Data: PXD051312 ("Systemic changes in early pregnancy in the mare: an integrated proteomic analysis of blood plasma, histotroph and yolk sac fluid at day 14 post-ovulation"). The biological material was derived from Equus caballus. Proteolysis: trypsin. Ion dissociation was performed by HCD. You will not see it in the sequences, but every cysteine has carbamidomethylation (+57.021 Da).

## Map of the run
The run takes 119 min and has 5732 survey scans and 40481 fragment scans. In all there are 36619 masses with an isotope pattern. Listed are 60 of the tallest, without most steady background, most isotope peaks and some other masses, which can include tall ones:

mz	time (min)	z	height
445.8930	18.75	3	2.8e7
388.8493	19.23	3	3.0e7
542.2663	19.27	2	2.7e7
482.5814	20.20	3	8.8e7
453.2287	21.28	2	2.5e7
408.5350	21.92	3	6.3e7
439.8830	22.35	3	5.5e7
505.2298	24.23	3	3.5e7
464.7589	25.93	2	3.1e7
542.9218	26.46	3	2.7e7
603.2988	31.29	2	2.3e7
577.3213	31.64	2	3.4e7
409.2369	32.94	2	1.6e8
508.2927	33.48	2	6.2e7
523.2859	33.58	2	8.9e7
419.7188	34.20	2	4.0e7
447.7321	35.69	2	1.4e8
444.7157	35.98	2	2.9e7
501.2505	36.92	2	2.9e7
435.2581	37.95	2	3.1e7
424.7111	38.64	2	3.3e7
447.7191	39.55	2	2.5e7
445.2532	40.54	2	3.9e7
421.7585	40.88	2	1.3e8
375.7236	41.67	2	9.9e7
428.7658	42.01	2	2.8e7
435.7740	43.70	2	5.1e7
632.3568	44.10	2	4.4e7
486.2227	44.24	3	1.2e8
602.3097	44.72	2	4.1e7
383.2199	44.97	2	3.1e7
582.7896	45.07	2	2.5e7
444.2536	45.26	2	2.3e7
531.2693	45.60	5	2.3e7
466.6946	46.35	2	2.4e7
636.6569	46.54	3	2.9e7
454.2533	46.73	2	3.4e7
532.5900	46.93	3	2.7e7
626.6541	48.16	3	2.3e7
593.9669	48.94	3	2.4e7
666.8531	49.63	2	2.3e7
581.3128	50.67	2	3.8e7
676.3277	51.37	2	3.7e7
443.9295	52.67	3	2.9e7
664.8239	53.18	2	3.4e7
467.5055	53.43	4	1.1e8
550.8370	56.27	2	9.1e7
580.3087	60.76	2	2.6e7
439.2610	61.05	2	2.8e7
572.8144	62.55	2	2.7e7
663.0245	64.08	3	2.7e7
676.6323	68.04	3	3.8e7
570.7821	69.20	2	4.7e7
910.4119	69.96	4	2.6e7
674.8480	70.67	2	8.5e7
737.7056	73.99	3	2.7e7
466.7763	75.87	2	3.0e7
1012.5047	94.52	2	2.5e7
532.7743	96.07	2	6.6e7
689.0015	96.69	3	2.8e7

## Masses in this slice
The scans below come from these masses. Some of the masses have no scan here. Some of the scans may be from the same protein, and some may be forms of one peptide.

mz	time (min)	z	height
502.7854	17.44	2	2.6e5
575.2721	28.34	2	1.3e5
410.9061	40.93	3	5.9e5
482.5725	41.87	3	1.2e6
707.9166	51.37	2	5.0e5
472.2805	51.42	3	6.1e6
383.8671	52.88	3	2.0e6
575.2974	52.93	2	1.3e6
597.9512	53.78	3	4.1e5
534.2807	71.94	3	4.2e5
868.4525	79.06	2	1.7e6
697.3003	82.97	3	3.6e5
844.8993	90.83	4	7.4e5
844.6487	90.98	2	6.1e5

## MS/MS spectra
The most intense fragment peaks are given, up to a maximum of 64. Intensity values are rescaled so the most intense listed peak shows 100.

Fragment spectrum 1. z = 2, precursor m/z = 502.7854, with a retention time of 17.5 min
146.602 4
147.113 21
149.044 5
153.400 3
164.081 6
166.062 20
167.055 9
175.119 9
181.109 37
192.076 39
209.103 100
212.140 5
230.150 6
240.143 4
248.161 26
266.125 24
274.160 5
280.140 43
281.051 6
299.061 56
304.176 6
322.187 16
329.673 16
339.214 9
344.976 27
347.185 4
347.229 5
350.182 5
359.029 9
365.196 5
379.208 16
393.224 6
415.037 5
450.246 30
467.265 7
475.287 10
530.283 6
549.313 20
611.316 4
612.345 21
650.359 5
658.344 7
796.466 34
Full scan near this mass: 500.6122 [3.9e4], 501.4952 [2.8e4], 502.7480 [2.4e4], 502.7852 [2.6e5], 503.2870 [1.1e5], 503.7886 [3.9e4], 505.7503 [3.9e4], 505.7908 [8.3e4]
Candidates, best first: {"AHAIHQVTK": "99%"}
Explained peaks:
146.602 4 none
147.113 21 y1
149.044 5 none
153.400 3 none
164.081 6 none
166.062 20 none
167.055 9 none
175.119 9 none
181.109 37 a2
192.076 39 none
209.103 100 b2
212.140 5 none
230.150 6 y2-H2O
240.143 4 none
248.161 26 y2
266.125 24 internal HQ
274.160 5 none
280.140 43 b3
281.051 6 none
299.061 56 none
304.176 6 none
322.187 16 internal HAI
329.673 16 b6^2
339.214 9 none
344.976 27 none
347.185 4 none
347.229 5 y3
350.182 5 none
359.029 9 none
365.196 5 internal HQV
379.208 16 b7^2
393.224 6 b4
415.037 5 none
450.246 30 internal AIHQ
467.265 7 y8^2
475.287 10 y4
530.283 6 b5
549.313 20 none
611.316 4 none
612.345 21 y5
650.359 5 none
658.344 7 b6
796.466 34 y7

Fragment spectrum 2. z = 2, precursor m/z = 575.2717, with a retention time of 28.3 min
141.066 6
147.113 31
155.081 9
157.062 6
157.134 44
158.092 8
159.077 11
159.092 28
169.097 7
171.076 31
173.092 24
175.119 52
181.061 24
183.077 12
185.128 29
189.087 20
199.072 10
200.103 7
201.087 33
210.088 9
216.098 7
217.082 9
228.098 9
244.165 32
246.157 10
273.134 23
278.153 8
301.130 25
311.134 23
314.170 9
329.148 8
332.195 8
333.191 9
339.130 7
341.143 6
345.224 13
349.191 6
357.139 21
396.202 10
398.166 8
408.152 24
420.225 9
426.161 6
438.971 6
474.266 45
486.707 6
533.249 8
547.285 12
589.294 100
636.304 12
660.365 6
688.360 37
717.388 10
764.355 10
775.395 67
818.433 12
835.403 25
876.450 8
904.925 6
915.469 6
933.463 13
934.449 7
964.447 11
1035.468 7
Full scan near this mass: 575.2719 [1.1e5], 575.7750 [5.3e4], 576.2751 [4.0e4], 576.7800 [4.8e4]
Candidates, best first: {"ESGTSVDEVAR": "99%"}
Explained peaks:
141.066 6 none
147.113 31 none
155.081 9 none
157.062 6 none
157.134 44 none
158.092 8 y1-NH3
159.077 11 none
159.092 28 none
169.097 7 none
171.076 31 none
173.092 24 none
175.119 52 y1
181.061 24 none
183.077 12 none
185.128 29 none
189.087 20 a2
199.072 10 b2-H2O
200.103 7 none
201.087 33 none
210.088 9 none
216.098 7 none
217.082 9 b2
228.098 9 none
244.165 32 none
246.157 10 y2
273.134 23 none
278.153 8 none
301.130 25 none
311.134 23 none
314.170 9 none
329.148 8 none
332.195 8 none
333.191 9 none
339.130 7 none
341.143 6 none
345.224 13 y3
349.191 6 none
357.139 21 b4-H2O
396.202 10 none
398.166 8 none
408.152 24 none
420.225 9 none
426.161 6 none
438.971 6 none
474.266 45 y4
486.707 6 none
533.249 8 none
547.285 12 none
589.294 100 y5
636.304 12 none
660.365 6 none
688.360 37 y6
717.388 10 none
764.355 10 none
775.395 67 y7
818.433 12 none
835.403 25 none
876.450 8 y8
904.925 6 none
915.469 6 none
933.463 13 y9
934.449 7 none
964.447 11 none
1035.468 7 none

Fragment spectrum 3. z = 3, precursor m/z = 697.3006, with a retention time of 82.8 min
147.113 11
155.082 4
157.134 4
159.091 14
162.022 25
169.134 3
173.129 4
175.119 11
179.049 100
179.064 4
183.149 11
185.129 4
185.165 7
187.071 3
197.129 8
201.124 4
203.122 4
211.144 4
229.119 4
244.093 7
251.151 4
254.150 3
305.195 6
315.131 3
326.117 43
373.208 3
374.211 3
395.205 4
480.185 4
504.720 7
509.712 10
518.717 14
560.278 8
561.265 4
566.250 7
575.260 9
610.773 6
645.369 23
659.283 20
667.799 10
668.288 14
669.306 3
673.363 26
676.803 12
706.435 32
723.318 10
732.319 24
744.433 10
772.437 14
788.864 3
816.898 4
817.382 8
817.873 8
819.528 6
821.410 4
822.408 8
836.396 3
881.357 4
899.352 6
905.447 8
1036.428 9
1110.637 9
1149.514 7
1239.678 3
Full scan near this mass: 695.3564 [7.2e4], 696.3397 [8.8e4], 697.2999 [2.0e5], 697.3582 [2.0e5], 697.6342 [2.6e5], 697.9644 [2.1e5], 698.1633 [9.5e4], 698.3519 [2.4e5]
Candidates, best first: {"EGSSHSWQHIADQIGMFC": "99%"}
Explained peaks:
147.113 11 none
155.082 4 none
157.134 4 internal IA-CO
159.091 14 immonium W
162.022 25 none
169.134 3 none
173.129 4 none
175.119 11 none
179.049 100 y1
179.064 4 none
183.149 11 none
185.129 4 internal IA
185.165 7 none
187.071 3 b2
197.129 8 none
201.124 4 none
203.122 4 none
211.144 4 none
229.119 4 none
244.093 7 internal DQ
251.151 4 internal HI
254.150 3 none
305.195 6 none
315.131 3 internal ADQ
326.117 43 y2
373.208 3 none
374.211 3 none
395.205 4 none
480.185 4 b5-H2O
504.720 7 none
509.712 10 b9-H2O^2
518.717 14 b9^2
560.278 8 none
561.265 4 none
566.250 7 b10-H2O^2
575.260 9 b10^2
610.773 6 b11^2
645.369 23 none
659.283 20 b12-H2O^2
667.799 10 none
668.288 14 b12^2
669.306 3 none
673.363 26 none
676.803 12 none
706.435 32 none
723.318 10 b13-H2O^2
732.319 24 b13^2
744.433 10 none
772.437 14 none
788.864 3 b14^2
816.898 4 none
817.382 8 b15^2
817.873 8 none
819.528 6 none
821.410 4 none
822.408 8 none
836.396 3 none
881.357 4 b8-H2O
899.352 6 b8
905.447 8 none
1036.428 9 b9
1110.637 9 none
1149.514 7 b10
1239.678 3 none

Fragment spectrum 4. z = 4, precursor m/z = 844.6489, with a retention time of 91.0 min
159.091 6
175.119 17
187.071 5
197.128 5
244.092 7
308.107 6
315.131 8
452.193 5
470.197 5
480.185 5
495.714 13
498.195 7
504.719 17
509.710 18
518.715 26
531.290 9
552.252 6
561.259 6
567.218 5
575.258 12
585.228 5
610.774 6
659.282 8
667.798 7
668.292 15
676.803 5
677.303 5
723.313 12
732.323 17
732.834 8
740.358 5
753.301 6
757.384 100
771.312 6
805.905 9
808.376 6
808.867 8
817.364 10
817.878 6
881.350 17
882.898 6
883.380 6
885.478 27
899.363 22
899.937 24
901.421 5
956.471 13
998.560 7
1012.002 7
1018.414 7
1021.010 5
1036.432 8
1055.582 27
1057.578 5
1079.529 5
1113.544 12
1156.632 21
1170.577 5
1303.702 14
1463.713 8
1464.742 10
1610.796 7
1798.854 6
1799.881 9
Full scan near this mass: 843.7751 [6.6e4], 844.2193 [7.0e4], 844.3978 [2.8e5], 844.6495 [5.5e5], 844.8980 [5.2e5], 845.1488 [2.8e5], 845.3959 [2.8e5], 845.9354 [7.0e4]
Candidates, best first: {"EGSSHSWQHIADQIGMFCFTGLKPEQVER picked at isotope +1": "99%"}
Explained peaks:
159.091 6 immonium W
175.119 17 y1
187.071 5 b2
197.128 5 none
244.092 7 internal DQ
308.107 6 internal FC
315.131 8 internal ADQ
452.193 5 none
470.197 5 a5
480.185 5 b5-H2O
495.714 13 none
498.195 7 b5
504.719 17 none
509.710 18 b9-H2O^2
518.715 26 b9^2
531.290 9 y4
552.252 6 none
561.259 6 none
567.218 5 b6-H2O
575.258 12 b10^2
585.228 5 b6
610.774 6 b11^2
659.282 8 b12-H2O^2
667.798 7 none
668.292 15 b12^2
676.803 5 none
677.303 5 none
723.313 12 b13-H2O^2
732.323 17 b13^2
732.834 8 none
740.358 5 y6-NH3
753.301 6 b7-H2O
757.384 100 y6
771.312 6 b7
805.905 9 y13^2
808.376 6 b15-H2O^2
808.867 8 b15-NH3^2
817.364 10 b15^2
817.878 6 none
881.350 17 b8-H2O
882.898 6 b16^2
883.380 6 none
885.478 27 y7
899.363 22 b8
899.937 24 y15^2
901.421 5 none
956.471 13 y16^2
998.560 7 y8
1012.002 7 y17-NH3^2
1018.414 7 b9-H2O
1021.010 5 none
1036.432 8 b9
1055.582 27 y9
1057.578 5 none
1079.529 5 none
1113.544 12 y19^2
1156.632 21 y10
1170.577 5 none
1303.702 14 y11
1463.713 8 y12
1464.742 10 none
1610.796 7 y13
1798.854 6 y15
1799.881 9 none

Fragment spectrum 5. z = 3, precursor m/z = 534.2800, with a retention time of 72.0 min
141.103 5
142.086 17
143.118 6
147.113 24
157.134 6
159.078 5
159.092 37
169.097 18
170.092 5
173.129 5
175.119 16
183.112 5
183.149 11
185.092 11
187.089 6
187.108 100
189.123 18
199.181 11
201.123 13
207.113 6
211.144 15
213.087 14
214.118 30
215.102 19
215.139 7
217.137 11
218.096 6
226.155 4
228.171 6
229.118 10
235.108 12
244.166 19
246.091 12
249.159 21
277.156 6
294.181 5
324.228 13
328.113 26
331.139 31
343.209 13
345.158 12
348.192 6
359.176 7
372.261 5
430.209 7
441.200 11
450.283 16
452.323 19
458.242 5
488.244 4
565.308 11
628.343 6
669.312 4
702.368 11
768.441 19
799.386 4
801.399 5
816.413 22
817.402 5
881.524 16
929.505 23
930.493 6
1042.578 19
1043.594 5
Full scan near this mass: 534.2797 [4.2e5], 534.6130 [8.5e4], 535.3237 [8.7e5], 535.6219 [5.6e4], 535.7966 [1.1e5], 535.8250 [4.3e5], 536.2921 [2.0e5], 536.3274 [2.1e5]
Candidates, best first: {"DVVNMLLNHDRFK": "99%"}
Explained peaks:
141.103 5 none
142.086 17 none
143.118 6 none
147.113 24 y1
157.134 6 none
159.078 5 none
159.092 37 none
169.097 18 none
170.092 5 none
173.129 5 none
175.119 16 none
183.112 5 none
183.149 11 none
185.092 11 none
187.089 6 none
187.108 100 a2
189.123 18 none
199.181 11 none
201.123 13 none
207.113 6 none
211.144 15 none
213.087 14 none
214.118 30 none
215.102 19 b2
215.139 7 none
217.137 11 none
218.096 6 none
226.155 4 none
228.171 6 none
229.118 10 none
235.108 12 none
244.166 19 none
246.091 12 none
249.159 21 none
277.156 6 y2-NH3
294.181 5 y2
324.228 13 none
328.113 26 none
331.139 31 none
343.209 13 none
345.158 12 internal VNM
348.192 6 none
359.176 7 internal NML
372.261 5 none
430.209 7 none
441.200 11 none
450.283 16 y3
452.323 19 none
458.242 5 internal VNML
488.244 4 none
565.308 11 y4
628.343 6 none
669.312 4 none
702.368 11 y5
768.441 19 none
799.386 4 y6-NH3
801.399 5 none
816.413 22 y6
817.402 5 none
881.524 16 none
929.505 23 none
930.493 6 none
1042.578 19 y8
1043.594 5 none

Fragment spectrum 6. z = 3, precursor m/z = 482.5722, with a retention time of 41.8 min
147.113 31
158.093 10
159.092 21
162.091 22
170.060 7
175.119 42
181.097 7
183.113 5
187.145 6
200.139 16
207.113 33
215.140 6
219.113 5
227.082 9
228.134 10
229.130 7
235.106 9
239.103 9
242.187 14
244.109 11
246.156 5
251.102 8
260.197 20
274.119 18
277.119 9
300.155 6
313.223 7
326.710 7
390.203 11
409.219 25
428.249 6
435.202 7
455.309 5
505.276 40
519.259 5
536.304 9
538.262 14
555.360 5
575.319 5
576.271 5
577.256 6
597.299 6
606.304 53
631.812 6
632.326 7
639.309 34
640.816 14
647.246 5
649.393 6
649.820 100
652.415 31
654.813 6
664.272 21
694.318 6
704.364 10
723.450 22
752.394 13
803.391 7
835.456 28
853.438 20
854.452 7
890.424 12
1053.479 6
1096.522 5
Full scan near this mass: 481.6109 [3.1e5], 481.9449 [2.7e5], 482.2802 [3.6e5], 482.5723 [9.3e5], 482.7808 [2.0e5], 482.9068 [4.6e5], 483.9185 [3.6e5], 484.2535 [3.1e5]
Candidates, best first: {"FSSDRTITEYAR": "99%"}
Explained peaks:
147.113 31 none
158.093 10 y1-NH3
159.092 21 none
162.091 22 none
170.060 7 none
175.119 42 y1
181.097 7 none
183.113 5 none
187.145 6 internal TI-CO
200.139 16 none
207.113 33 a2
215.140 6 internal TI
219.113 5 none
227.082 9 none
228.134 10 none
229.130 7 y2-NH3
235.106 9 b2
239.103 9 none
242.187 14 none
244.109 11 none
246.156 5 y2
251.102 8 none
260.197 20 none
274.119 18 none
277.119 9 none
300.155 6 none
313.223 7 none
326.710 7 none
390.203 11 none
409.219 25 y3
428.249 6 none
435.202 7 none
455.309 5 none
505.276 40 y8^2
519.259 5 none
536.304 9 none
538.262 14 y4
555.360 5 none
575.319 5 none
576.271 5 none
577.256 6 none
597.299 6 y10-H2O^2
606.304 53 y10^2
631.812 6 none
632.326 7 none
639.309 34 y5
640.816 14 y11-H2O^2
647.246 5 none
649.393 6 none
649.820 100 y11^2
652.415 31 none
654.813 6 none
664.272 21 none
694.318 6 b6
704.364 10 none
723.450 22 none
752.394 13 y6
803.391 7 none
835.456 28 none
853.438 20 y7
854.452 7 none
890.424 12 none
1053.479 6 none
1096.522 5 none
Probably mixed in: KGEIFELK, 2+, precursor 482.28. Ions: y1 147.11, y2 260.20, b4 428.25, y4 536.30, b5 575.32, y5 649.39, b6 704.36, y7 835.46

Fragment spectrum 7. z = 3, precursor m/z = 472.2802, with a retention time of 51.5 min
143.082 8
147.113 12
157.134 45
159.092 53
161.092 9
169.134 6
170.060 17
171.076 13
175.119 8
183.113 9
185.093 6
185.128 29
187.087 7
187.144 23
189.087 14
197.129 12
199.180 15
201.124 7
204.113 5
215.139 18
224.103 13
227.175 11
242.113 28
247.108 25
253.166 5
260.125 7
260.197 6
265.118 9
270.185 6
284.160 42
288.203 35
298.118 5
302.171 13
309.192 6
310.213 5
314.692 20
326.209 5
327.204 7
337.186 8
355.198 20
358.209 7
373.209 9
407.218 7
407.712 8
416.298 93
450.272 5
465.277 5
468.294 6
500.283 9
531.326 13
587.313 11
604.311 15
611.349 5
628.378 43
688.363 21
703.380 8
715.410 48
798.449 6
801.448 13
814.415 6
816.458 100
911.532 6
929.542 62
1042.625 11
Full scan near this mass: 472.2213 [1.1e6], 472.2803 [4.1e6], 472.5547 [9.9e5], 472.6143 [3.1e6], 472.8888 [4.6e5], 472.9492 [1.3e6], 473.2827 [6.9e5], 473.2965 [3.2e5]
Candidates, best first: {"IASTILTSPDLRK": "99%"}
Explained peaks:
143.082 8 none
147.113 12 y1
157.134 45 a2
159.092 53 none
161.092 9 internal ST-CO
169.134 6 none
170.060 17 none
171.076 13 internal ST-H2O
175.119 8 none
183.113 9 none
185.093 6 internal SP
185.128 29 b2
187.087 7 none
187.144 23 internal TI-CO
189.087 14 internal ST
197.129 12 internal TI-H2O
199.180 15 internal IL-CO
201.124 7 none
204.113 5 none
215.139 18 internal TI
224.103 13 none
227.175 11 internal IL
242.113 28 internal AST-H2O
247.108 25 none
253.166 5 none
260.125 7 internal AST
260.197 6 none
265.118 9 none
270.185 6 none
284.160 42 internal STI-H2O
288.203 35 none
298.118 5 none
302.171 13 internal STI
309.192 6 none
310.213 5 none
314.692 20 y5^2
326.209 5 none
327.204 7 none
337.186 8 none
355.198 20 b4-H2O
358.209 7 y6^2
373.209 9 b4
407.218 7 none
407.712 8 none
416.298 93 y3
450.272 5 none
465.277 5 y8^2
468.294 6 none
500.283 9 none
531.326 13 y4
587.313 11 none
604.311 15 none
611.349 5 y5-NH3
628.378 43 y5
688.363 21 none
703.380 8 none
715.410 48 y6
798.449 6 y7-H2O
801.448 13 none
814.415 6 none
816.458 100 y7
911.532 6 y8-H2O
929.542 62 y8
1042.625 11 y9

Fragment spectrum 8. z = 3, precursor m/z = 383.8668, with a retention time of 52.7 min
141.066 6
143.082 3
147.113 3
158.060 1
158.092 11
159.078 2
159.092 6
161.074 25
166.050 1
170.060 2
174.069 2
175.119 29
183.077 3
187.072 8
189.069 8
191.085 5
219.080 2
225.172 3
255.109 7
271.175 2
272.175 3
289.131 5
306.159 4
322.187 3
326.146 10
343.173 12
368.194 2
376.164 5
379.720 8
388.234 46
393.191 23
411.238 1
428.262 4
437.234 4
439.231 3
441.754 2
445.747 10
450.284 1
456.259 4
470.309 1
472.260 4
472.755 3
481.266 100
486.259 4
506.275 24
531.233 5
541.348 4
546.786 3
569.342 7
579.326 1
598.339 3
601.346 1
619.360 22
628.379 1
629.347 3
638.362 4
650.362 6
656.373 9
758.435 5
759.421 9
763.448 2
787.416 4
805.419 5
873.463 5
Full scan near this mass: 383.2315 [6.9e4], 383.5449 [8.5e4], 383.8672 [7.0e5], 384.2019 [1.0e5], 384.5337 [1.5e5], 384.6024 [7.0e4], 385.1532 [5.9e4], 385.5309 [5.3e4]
Candidates, best first: {"GMADRIISMR": "99%"}
Explained peaks:
141.066 6 none
143.082 3 none
147.113 3 none
158.060 1 none
158.092 11 y1-NH3
159.078 2 internal AD-CO
159.092 6 none
161.074 25 a2
166.050 1 none
170.060 2 none
174.069 2 none
175.119 29 y1
183.077 3 none
187.072 8 internal AD
189.069 8 b2
191.085 5 internal SM-CO
219.080 2 internal SM
225.172 3 none
255.109 7 none
271.175 2 none
272.175 3 none
289.131 5 y2-NH3
306.159 4 y2
322.187 3 none
326.146 10 none
343.173 12 internal ADR
368.194 2 none
376.164 5 y3-NH3
379.720 8 y6-NH3^2
388.234 46 y6^2
393.191 23 y3
411.238 1 none
428.262 4 none
437.234 4 y7-NH3^2
439.231 3 none
441.754 2 none
445.747 10 y7^2
450.284 1 none
456.259 4 internal ADRI
470.309 1 internal RIIS
472.260 4 y8-H2O^2
472.755 3 y8-NH3^2
481.266 100 y8^2
486.259 4 none
506.275 24 y4
531.233 5 b5
541.348 4 none
546.786 3 y9^2
569.342 7 none
579.326 1 none
598.339 3 none
601.346 1 y5-H2O
619.360 22 y5
628.379 1 none
629.347 3 none
638.362 4 none
650.362 6 none
656.373 9 none
758.435 5 y6-NH3
759.421 9 none
763.448 2 none
787.416 4 none
805.419 5 none
873.463 5 y7-NH3

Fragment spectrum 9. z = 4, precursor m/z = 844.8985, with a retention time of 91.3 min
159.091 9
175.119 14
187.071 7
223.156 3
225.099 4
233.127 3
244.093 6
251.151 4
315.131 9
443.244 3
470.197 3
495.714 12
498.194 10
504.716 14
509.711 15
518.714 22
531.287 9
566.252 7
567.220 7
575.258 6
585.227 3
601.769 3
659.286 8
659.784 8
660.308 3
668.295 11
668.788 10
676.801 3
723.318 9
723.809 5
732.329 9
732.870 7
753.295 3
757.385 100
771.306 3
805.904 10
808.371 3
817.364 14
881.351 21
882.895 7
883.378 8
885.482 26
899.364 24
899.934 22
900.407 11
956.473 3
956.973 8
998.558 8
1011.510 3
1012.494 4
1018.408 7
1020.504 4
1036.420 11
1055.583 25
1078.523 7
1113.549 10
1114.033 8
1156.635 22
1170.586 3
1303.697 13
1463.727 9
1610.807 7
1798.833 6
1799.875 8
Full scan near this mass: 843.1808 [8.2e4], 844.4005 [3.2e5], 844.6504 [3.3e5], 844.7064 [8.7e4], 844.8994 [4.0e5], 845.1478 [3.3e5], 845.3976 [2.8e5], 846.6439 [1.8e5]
Candidates, best first: {"EGSSHSWQHIADQIGMFCFTGLKPEQVER picked at isotope +2": "99%"}
Explained peaks:
159.091 9 immonium W
175.119 14 y1
187.071 7 b2
223.156 3 internal HI-CO
225.099 4 internal SH
233.127 3 none
244.093 6 internal DQ
251.151 4 internal HI
315.131 9 internal ADQ
443.244 3 y7^2
470.197 3 a5
495.714 12 none
498.194 10 b5
504.716 14 none
509.711 15 b9-H2O^2
518.714 22 b9^2
531.287 9 y4
566.252 7 b10-H2O^2
567.220 7 b6-H2O
575.258 6 b10^2
585.227 3 b6
601.769 3 b11-H2O^2
659.286 8 b12-H2O^2
659.784 8 b12-NH3^2
660.308 3 none
668.295 11 b12^2
668.788 10 none
676.801 3 none
723.318 9 b13-H2O^2
723.809 5 b13-NH3^2
732.329 9 b13^2
732.870 7 none
753.295 3 b7-H2O
757.385 100 y6
771.306 3 b7
805.904 10 y13^2
808.371 3 b15-H2O^2
817.364 14 b15^2
881.351 21 b8-H2O
882.895 7 b16^2
883.378 8 none
885.482 26 y7
899.364 24 b8
899.934 22 y15^2
900.407 11 none
956.473 3 y16^2
956.973 8 y16^2 iso1
998.558 8 y8
1011.510 3 y17-H2O^2
1012.494 4 none
1018.408 7 b9-H2O
1020.504 4 y17^2
1036.420 11 b9
1055.583 25 y9
1078.523 7 none
1113.549 10 y19^2
1114.033 8 none
1156.635 22 y10
1170.586 3 none
1303.697 13 y11
1463.727 9 y12
1610.807 7 y13
1798.833 6 y15
1799.875 8 none

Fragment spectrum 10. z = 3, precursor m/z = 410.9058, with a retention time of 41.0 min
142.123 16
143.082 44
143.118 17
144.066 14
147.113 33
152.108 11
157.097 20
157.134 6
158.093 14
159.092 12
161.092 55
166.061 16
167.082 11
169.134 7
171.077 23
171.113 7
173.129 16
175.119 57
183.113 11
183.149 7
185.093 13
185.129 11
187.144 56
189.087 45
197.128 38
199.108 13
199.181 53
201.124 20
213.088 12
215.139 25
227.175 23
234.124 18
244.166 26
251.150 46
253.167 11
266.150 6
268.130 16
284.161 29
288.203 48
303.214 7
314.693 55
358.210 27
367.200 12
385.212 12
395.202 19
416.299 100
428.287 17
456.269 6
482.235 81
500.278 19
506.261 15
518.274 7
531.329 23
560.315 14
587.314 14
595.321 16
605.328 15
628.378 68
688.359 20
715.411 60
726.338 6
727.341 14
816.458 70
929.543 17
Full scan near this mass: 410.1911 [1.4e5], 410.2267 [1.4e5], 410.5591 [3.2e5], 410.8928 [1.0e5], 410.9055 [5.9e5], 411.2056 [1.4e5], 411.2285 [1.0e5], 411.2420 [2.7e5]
Relative to scan 7, this peptide measures about 184.12 Da lighter. The peaks in common include that scan's y3, y4, y5, y5^2, y6, y6^2, y7 and y8. Shifted by that mass: that scan's b4 to 189.09 (b2 here).
Candidates, best first: {"STILTSPDLRK": "99%"}
Explained peaks:
142.123 16 none
143.082 44 none
143.118 17 none
144.066 14 none
147.113 33 y1
152.108 11 none
157.097 20 none
157.134 6 none
158.093 14 none
159.092 12 none
161.092 55 a2
166.061 16 none
167.082 11 none
169.134 7 none
171.077 23 b2-H2O
171.113 7 none
173.129 16 none
175.119 57 none
183.113 11 none
183.149 7 none
185.093 13 none
185.129 11 none
187.144 56 none
189.087 45 b2
197.128 38 none
199.108 13 none
199.181 53 none
201.124 20 none
213.088 12 none
215.139 25 none
227.175 23 none
234.124 18 none
244.166 26 none
251.150 46 none
253.167 11 none
266.150 6 none
268.130 16 none
284.161 29 b3-H2O
288.203 48 none
303.214 7 y2
314.693 55 y5^2
358.210 27 y6^2
367.200 12 none
385.212 12 none
395.202 19 none
416.299 100 y3
428.287 17 none
456.269 6 y8-H2O^2
482.235 81 none
500.278 19 none
506.261 15 none
518.274 7 none
531.329 23 y4
560.315 14 none
587.314 14 none
595.321 16 none
605.328 15 none
628.378 68 y5
688.359 20 none
715.411 60 y6
726.338 6 none
727.341 14 none
816.458 70 y7
929.543 17 y8

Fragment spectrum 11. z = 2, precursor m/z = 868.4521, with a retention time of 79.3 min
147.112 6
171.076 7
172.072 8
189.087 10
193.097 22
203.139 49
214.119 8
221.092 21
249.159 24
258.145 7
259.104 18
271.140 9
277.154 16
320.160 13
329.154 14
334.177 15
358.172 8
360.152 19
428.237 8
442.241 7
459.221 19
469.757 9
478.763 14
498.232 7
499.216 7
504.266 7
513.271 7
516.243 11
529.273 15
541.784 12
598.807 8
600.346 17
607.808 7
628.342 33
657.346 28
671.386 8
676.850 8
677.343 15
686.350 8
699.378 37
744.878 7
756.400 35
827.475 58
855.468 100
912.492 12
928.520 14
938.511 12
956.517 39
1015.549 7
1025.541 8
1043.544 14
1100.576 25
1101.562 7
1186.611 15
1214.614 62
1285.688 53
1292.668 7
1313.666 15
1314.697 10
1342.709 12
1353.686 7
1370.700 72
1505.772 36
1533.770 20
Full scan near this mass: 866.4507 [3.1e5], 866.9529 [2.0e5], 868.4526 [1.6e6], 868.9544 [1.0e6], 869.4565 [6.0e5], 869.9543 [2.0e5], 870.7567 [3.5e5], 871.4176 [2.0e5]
Candidates, best first: {"DGRISVAGVTSGNVGYLA": "99%"}
Explained peaks:
147.112 6 none
171.076 7 internal TS-H2O
172.072 8 internal GN
189.087 10 internal TS
193.097 22 internal GY-CO
203.139 49 y2
214.119 8 internal NV
221.092 21 internal GY
249.159 24 internal YL-CO
258.145 7 internal SVA
259.104 18 internal SGN
271.140 9 internal GNV
277.154 16 internal YL
320.160 13 internal VGY
329.154 14 b3
334.177 15 internal GYL
358.172 8 internal SGNV
360.152 19 internal TSGN
428.237 8 b9^2
442.241 7 b4
459.221 19 none
469.757 9 b10-H2O^2
478.763 14 b10^2
498.232 7 none
499.216 7 none
504.266 7 none
513.271 7 b11-H2O^2
516.243 11 none
529.273 15 b5
541.784 12 b12-H2O^2
598.807 8 b13-H2O^2
600.346 17 a6
607.808 7 b13^2
628.342 33 b6
657.346 28 b14^2
671.386 8 a7
676.850 8 b15-H2O^2
677.343 15 b15-NH3^2
686.350 8 none
699.378 37 b7
744.878 7 none
756.400 35 b8
827.475 58 a9
855.468 100 b9
912.492 12 none
928.520 14 a10
938.511 12 b10-H2O
956.517 39 b10
1015.549 7 a11
1025.541 8 b11-H2O
1043.544 14 b11
1100.576 25 b12
1101.562 7 none
1186.611 15 a13
1214.614 62 b13
1285.688 53 none
1292.668 7 none
1313.666 15 none
1314.697 10 none
1342.709 12 a15
1353.686 7 b15-NH3
1370.700 72 b15
1505.772 36 a16
1533.770 20 b16

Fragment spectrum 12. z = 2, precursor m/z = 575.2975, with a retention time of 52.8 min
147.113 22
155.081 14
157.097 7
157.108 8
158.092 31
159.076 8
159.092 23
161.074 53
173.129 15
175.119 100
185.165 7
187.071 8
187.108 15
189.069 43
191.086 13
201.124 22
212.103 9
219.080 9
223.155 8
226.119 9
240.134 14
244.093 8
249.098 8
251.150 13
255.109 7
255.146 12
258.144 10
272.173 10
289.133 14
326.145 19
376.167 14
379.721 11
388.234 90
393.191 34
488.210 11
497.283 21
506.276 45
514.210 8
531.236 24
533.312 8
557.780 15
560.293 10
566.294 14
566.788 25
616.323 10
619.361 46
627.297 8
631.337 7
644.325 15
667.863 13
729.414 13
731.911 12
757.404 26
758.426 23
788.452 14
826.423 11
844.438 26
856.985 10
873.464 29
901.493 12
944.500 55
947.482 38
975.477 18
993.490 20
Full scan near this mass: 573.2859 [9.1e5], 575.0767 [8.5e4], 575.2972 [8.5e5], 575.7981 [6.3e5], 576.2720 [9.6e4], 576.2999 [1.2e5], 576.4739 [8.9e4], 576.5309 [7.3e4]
Same neutral mass as scan 8, in a different charge state and at about the same time. Recurring here: scan 8's b2, b5, y1, y3, y4, y5 and y6^2.
Candidates, best first: {"GMADRIISMR": "99%"}
Explained peaks:
147.113 22 none
155.081 14 none
157.097 7 none
157.108 8 y1-H2O
158.092 31 y1-NH3
159.076 8 internal AD-CO
159.092 23 none
161.074 53 a2
173.129 15 internal IS-CO
175.119 100 y1
185.165 7 none
187.071 8 internal AD
187.108 15 none
189.069 43 b2
191.086 13 internal SM-CO
201.124 22 internal IS
212.103 9 none
219.080 9 internal SM
223.155 8 none
226.119 9 none
240.134 14 none
244.093 8 none
249.098 8 none
251.150 13 none
255.109 7 none
255.146 12 none
258.144 10 none
272.173 10 none
289.133 14 y2-NH3
326.145 19 none
376.167 14 y3-NH3
379.721 11 y6-NH3^2
388.234 90 y6^2
393.191 34 y3
488.210 11 none
497.283 21 none
506.276 45 y4
514.210 8 b5-NH3
531.236 24 b5
533.312 8 none
557.780 15 none
560.293 10 none
566.294 14 precursor-H2O^2
566.788 25 precursor-NH3^2
616.323 10 a6
619.361 46 y5
627.297 8 b6-NH3
631.337 7 none
644.325 15 b6
667.863 13 none
729.414 13 a7
731.911 12 none
757.404 26 b7
758.426 23 none
788.452 14 none
826.423 11 b8-H2O
844.438 26 b8
856.985 10 none
873.464 29 y7-NH3
901.493 12 none
944.500 55 y8-NH3
947.482 38 a9
975.477 18 b9
993.490 20 none

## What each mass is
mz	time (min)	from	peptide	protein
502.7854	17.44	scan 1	AHAIHQVTK	GOT2
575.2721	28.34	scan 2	ESGTSVDEVAR	METAP2
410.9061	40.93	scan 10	STILTSPDLRK	GOT2
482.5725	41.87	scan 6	FSSDRTITEYAR	PYGB
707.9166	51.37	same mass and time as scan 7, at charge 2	IASTILTSPDLRK	GOT2
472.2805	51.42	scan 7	IASTILTSPDLRK	GOT2
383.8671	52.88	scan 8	GMADRIISMR	GOT2
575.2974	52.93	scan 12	GMADRIISMR	GOT2
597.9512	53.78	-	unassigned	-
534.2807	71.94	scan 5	DVVNMLLNHDRFK	PYGB
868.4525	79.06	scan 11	DGRISVAGVTSGNVGYLA	GOT2
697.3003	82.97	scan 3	EGSSHSWQHIADQIGMFC	GOT2
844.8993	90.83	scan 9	EGSSHSWQHIADQIGMFCFTGLKPEQVER picked at isotope +2	GOT2
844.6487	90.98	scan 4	EGSSHSWQHIADQIGMFCFTGLKPEQVER picked at isotope +1	GOT2

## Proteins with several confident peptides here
- Scans 1, 3, 4, 7, 8, 9, 10, 11 and 12: 7 peptides of Aspartate aminotransferase, mitochondrial (GOT2, P08907). These scans cover residues 297-309, 317-326, 336-364 and 376-401 of its 401 residues.
- Scans 5 and 6: 2 peptides of Alpha-1,4 glucan phosphorylase (PYGB, F6ZD04). These scans cover residues 761-773 and 812-823 of its 843 residues.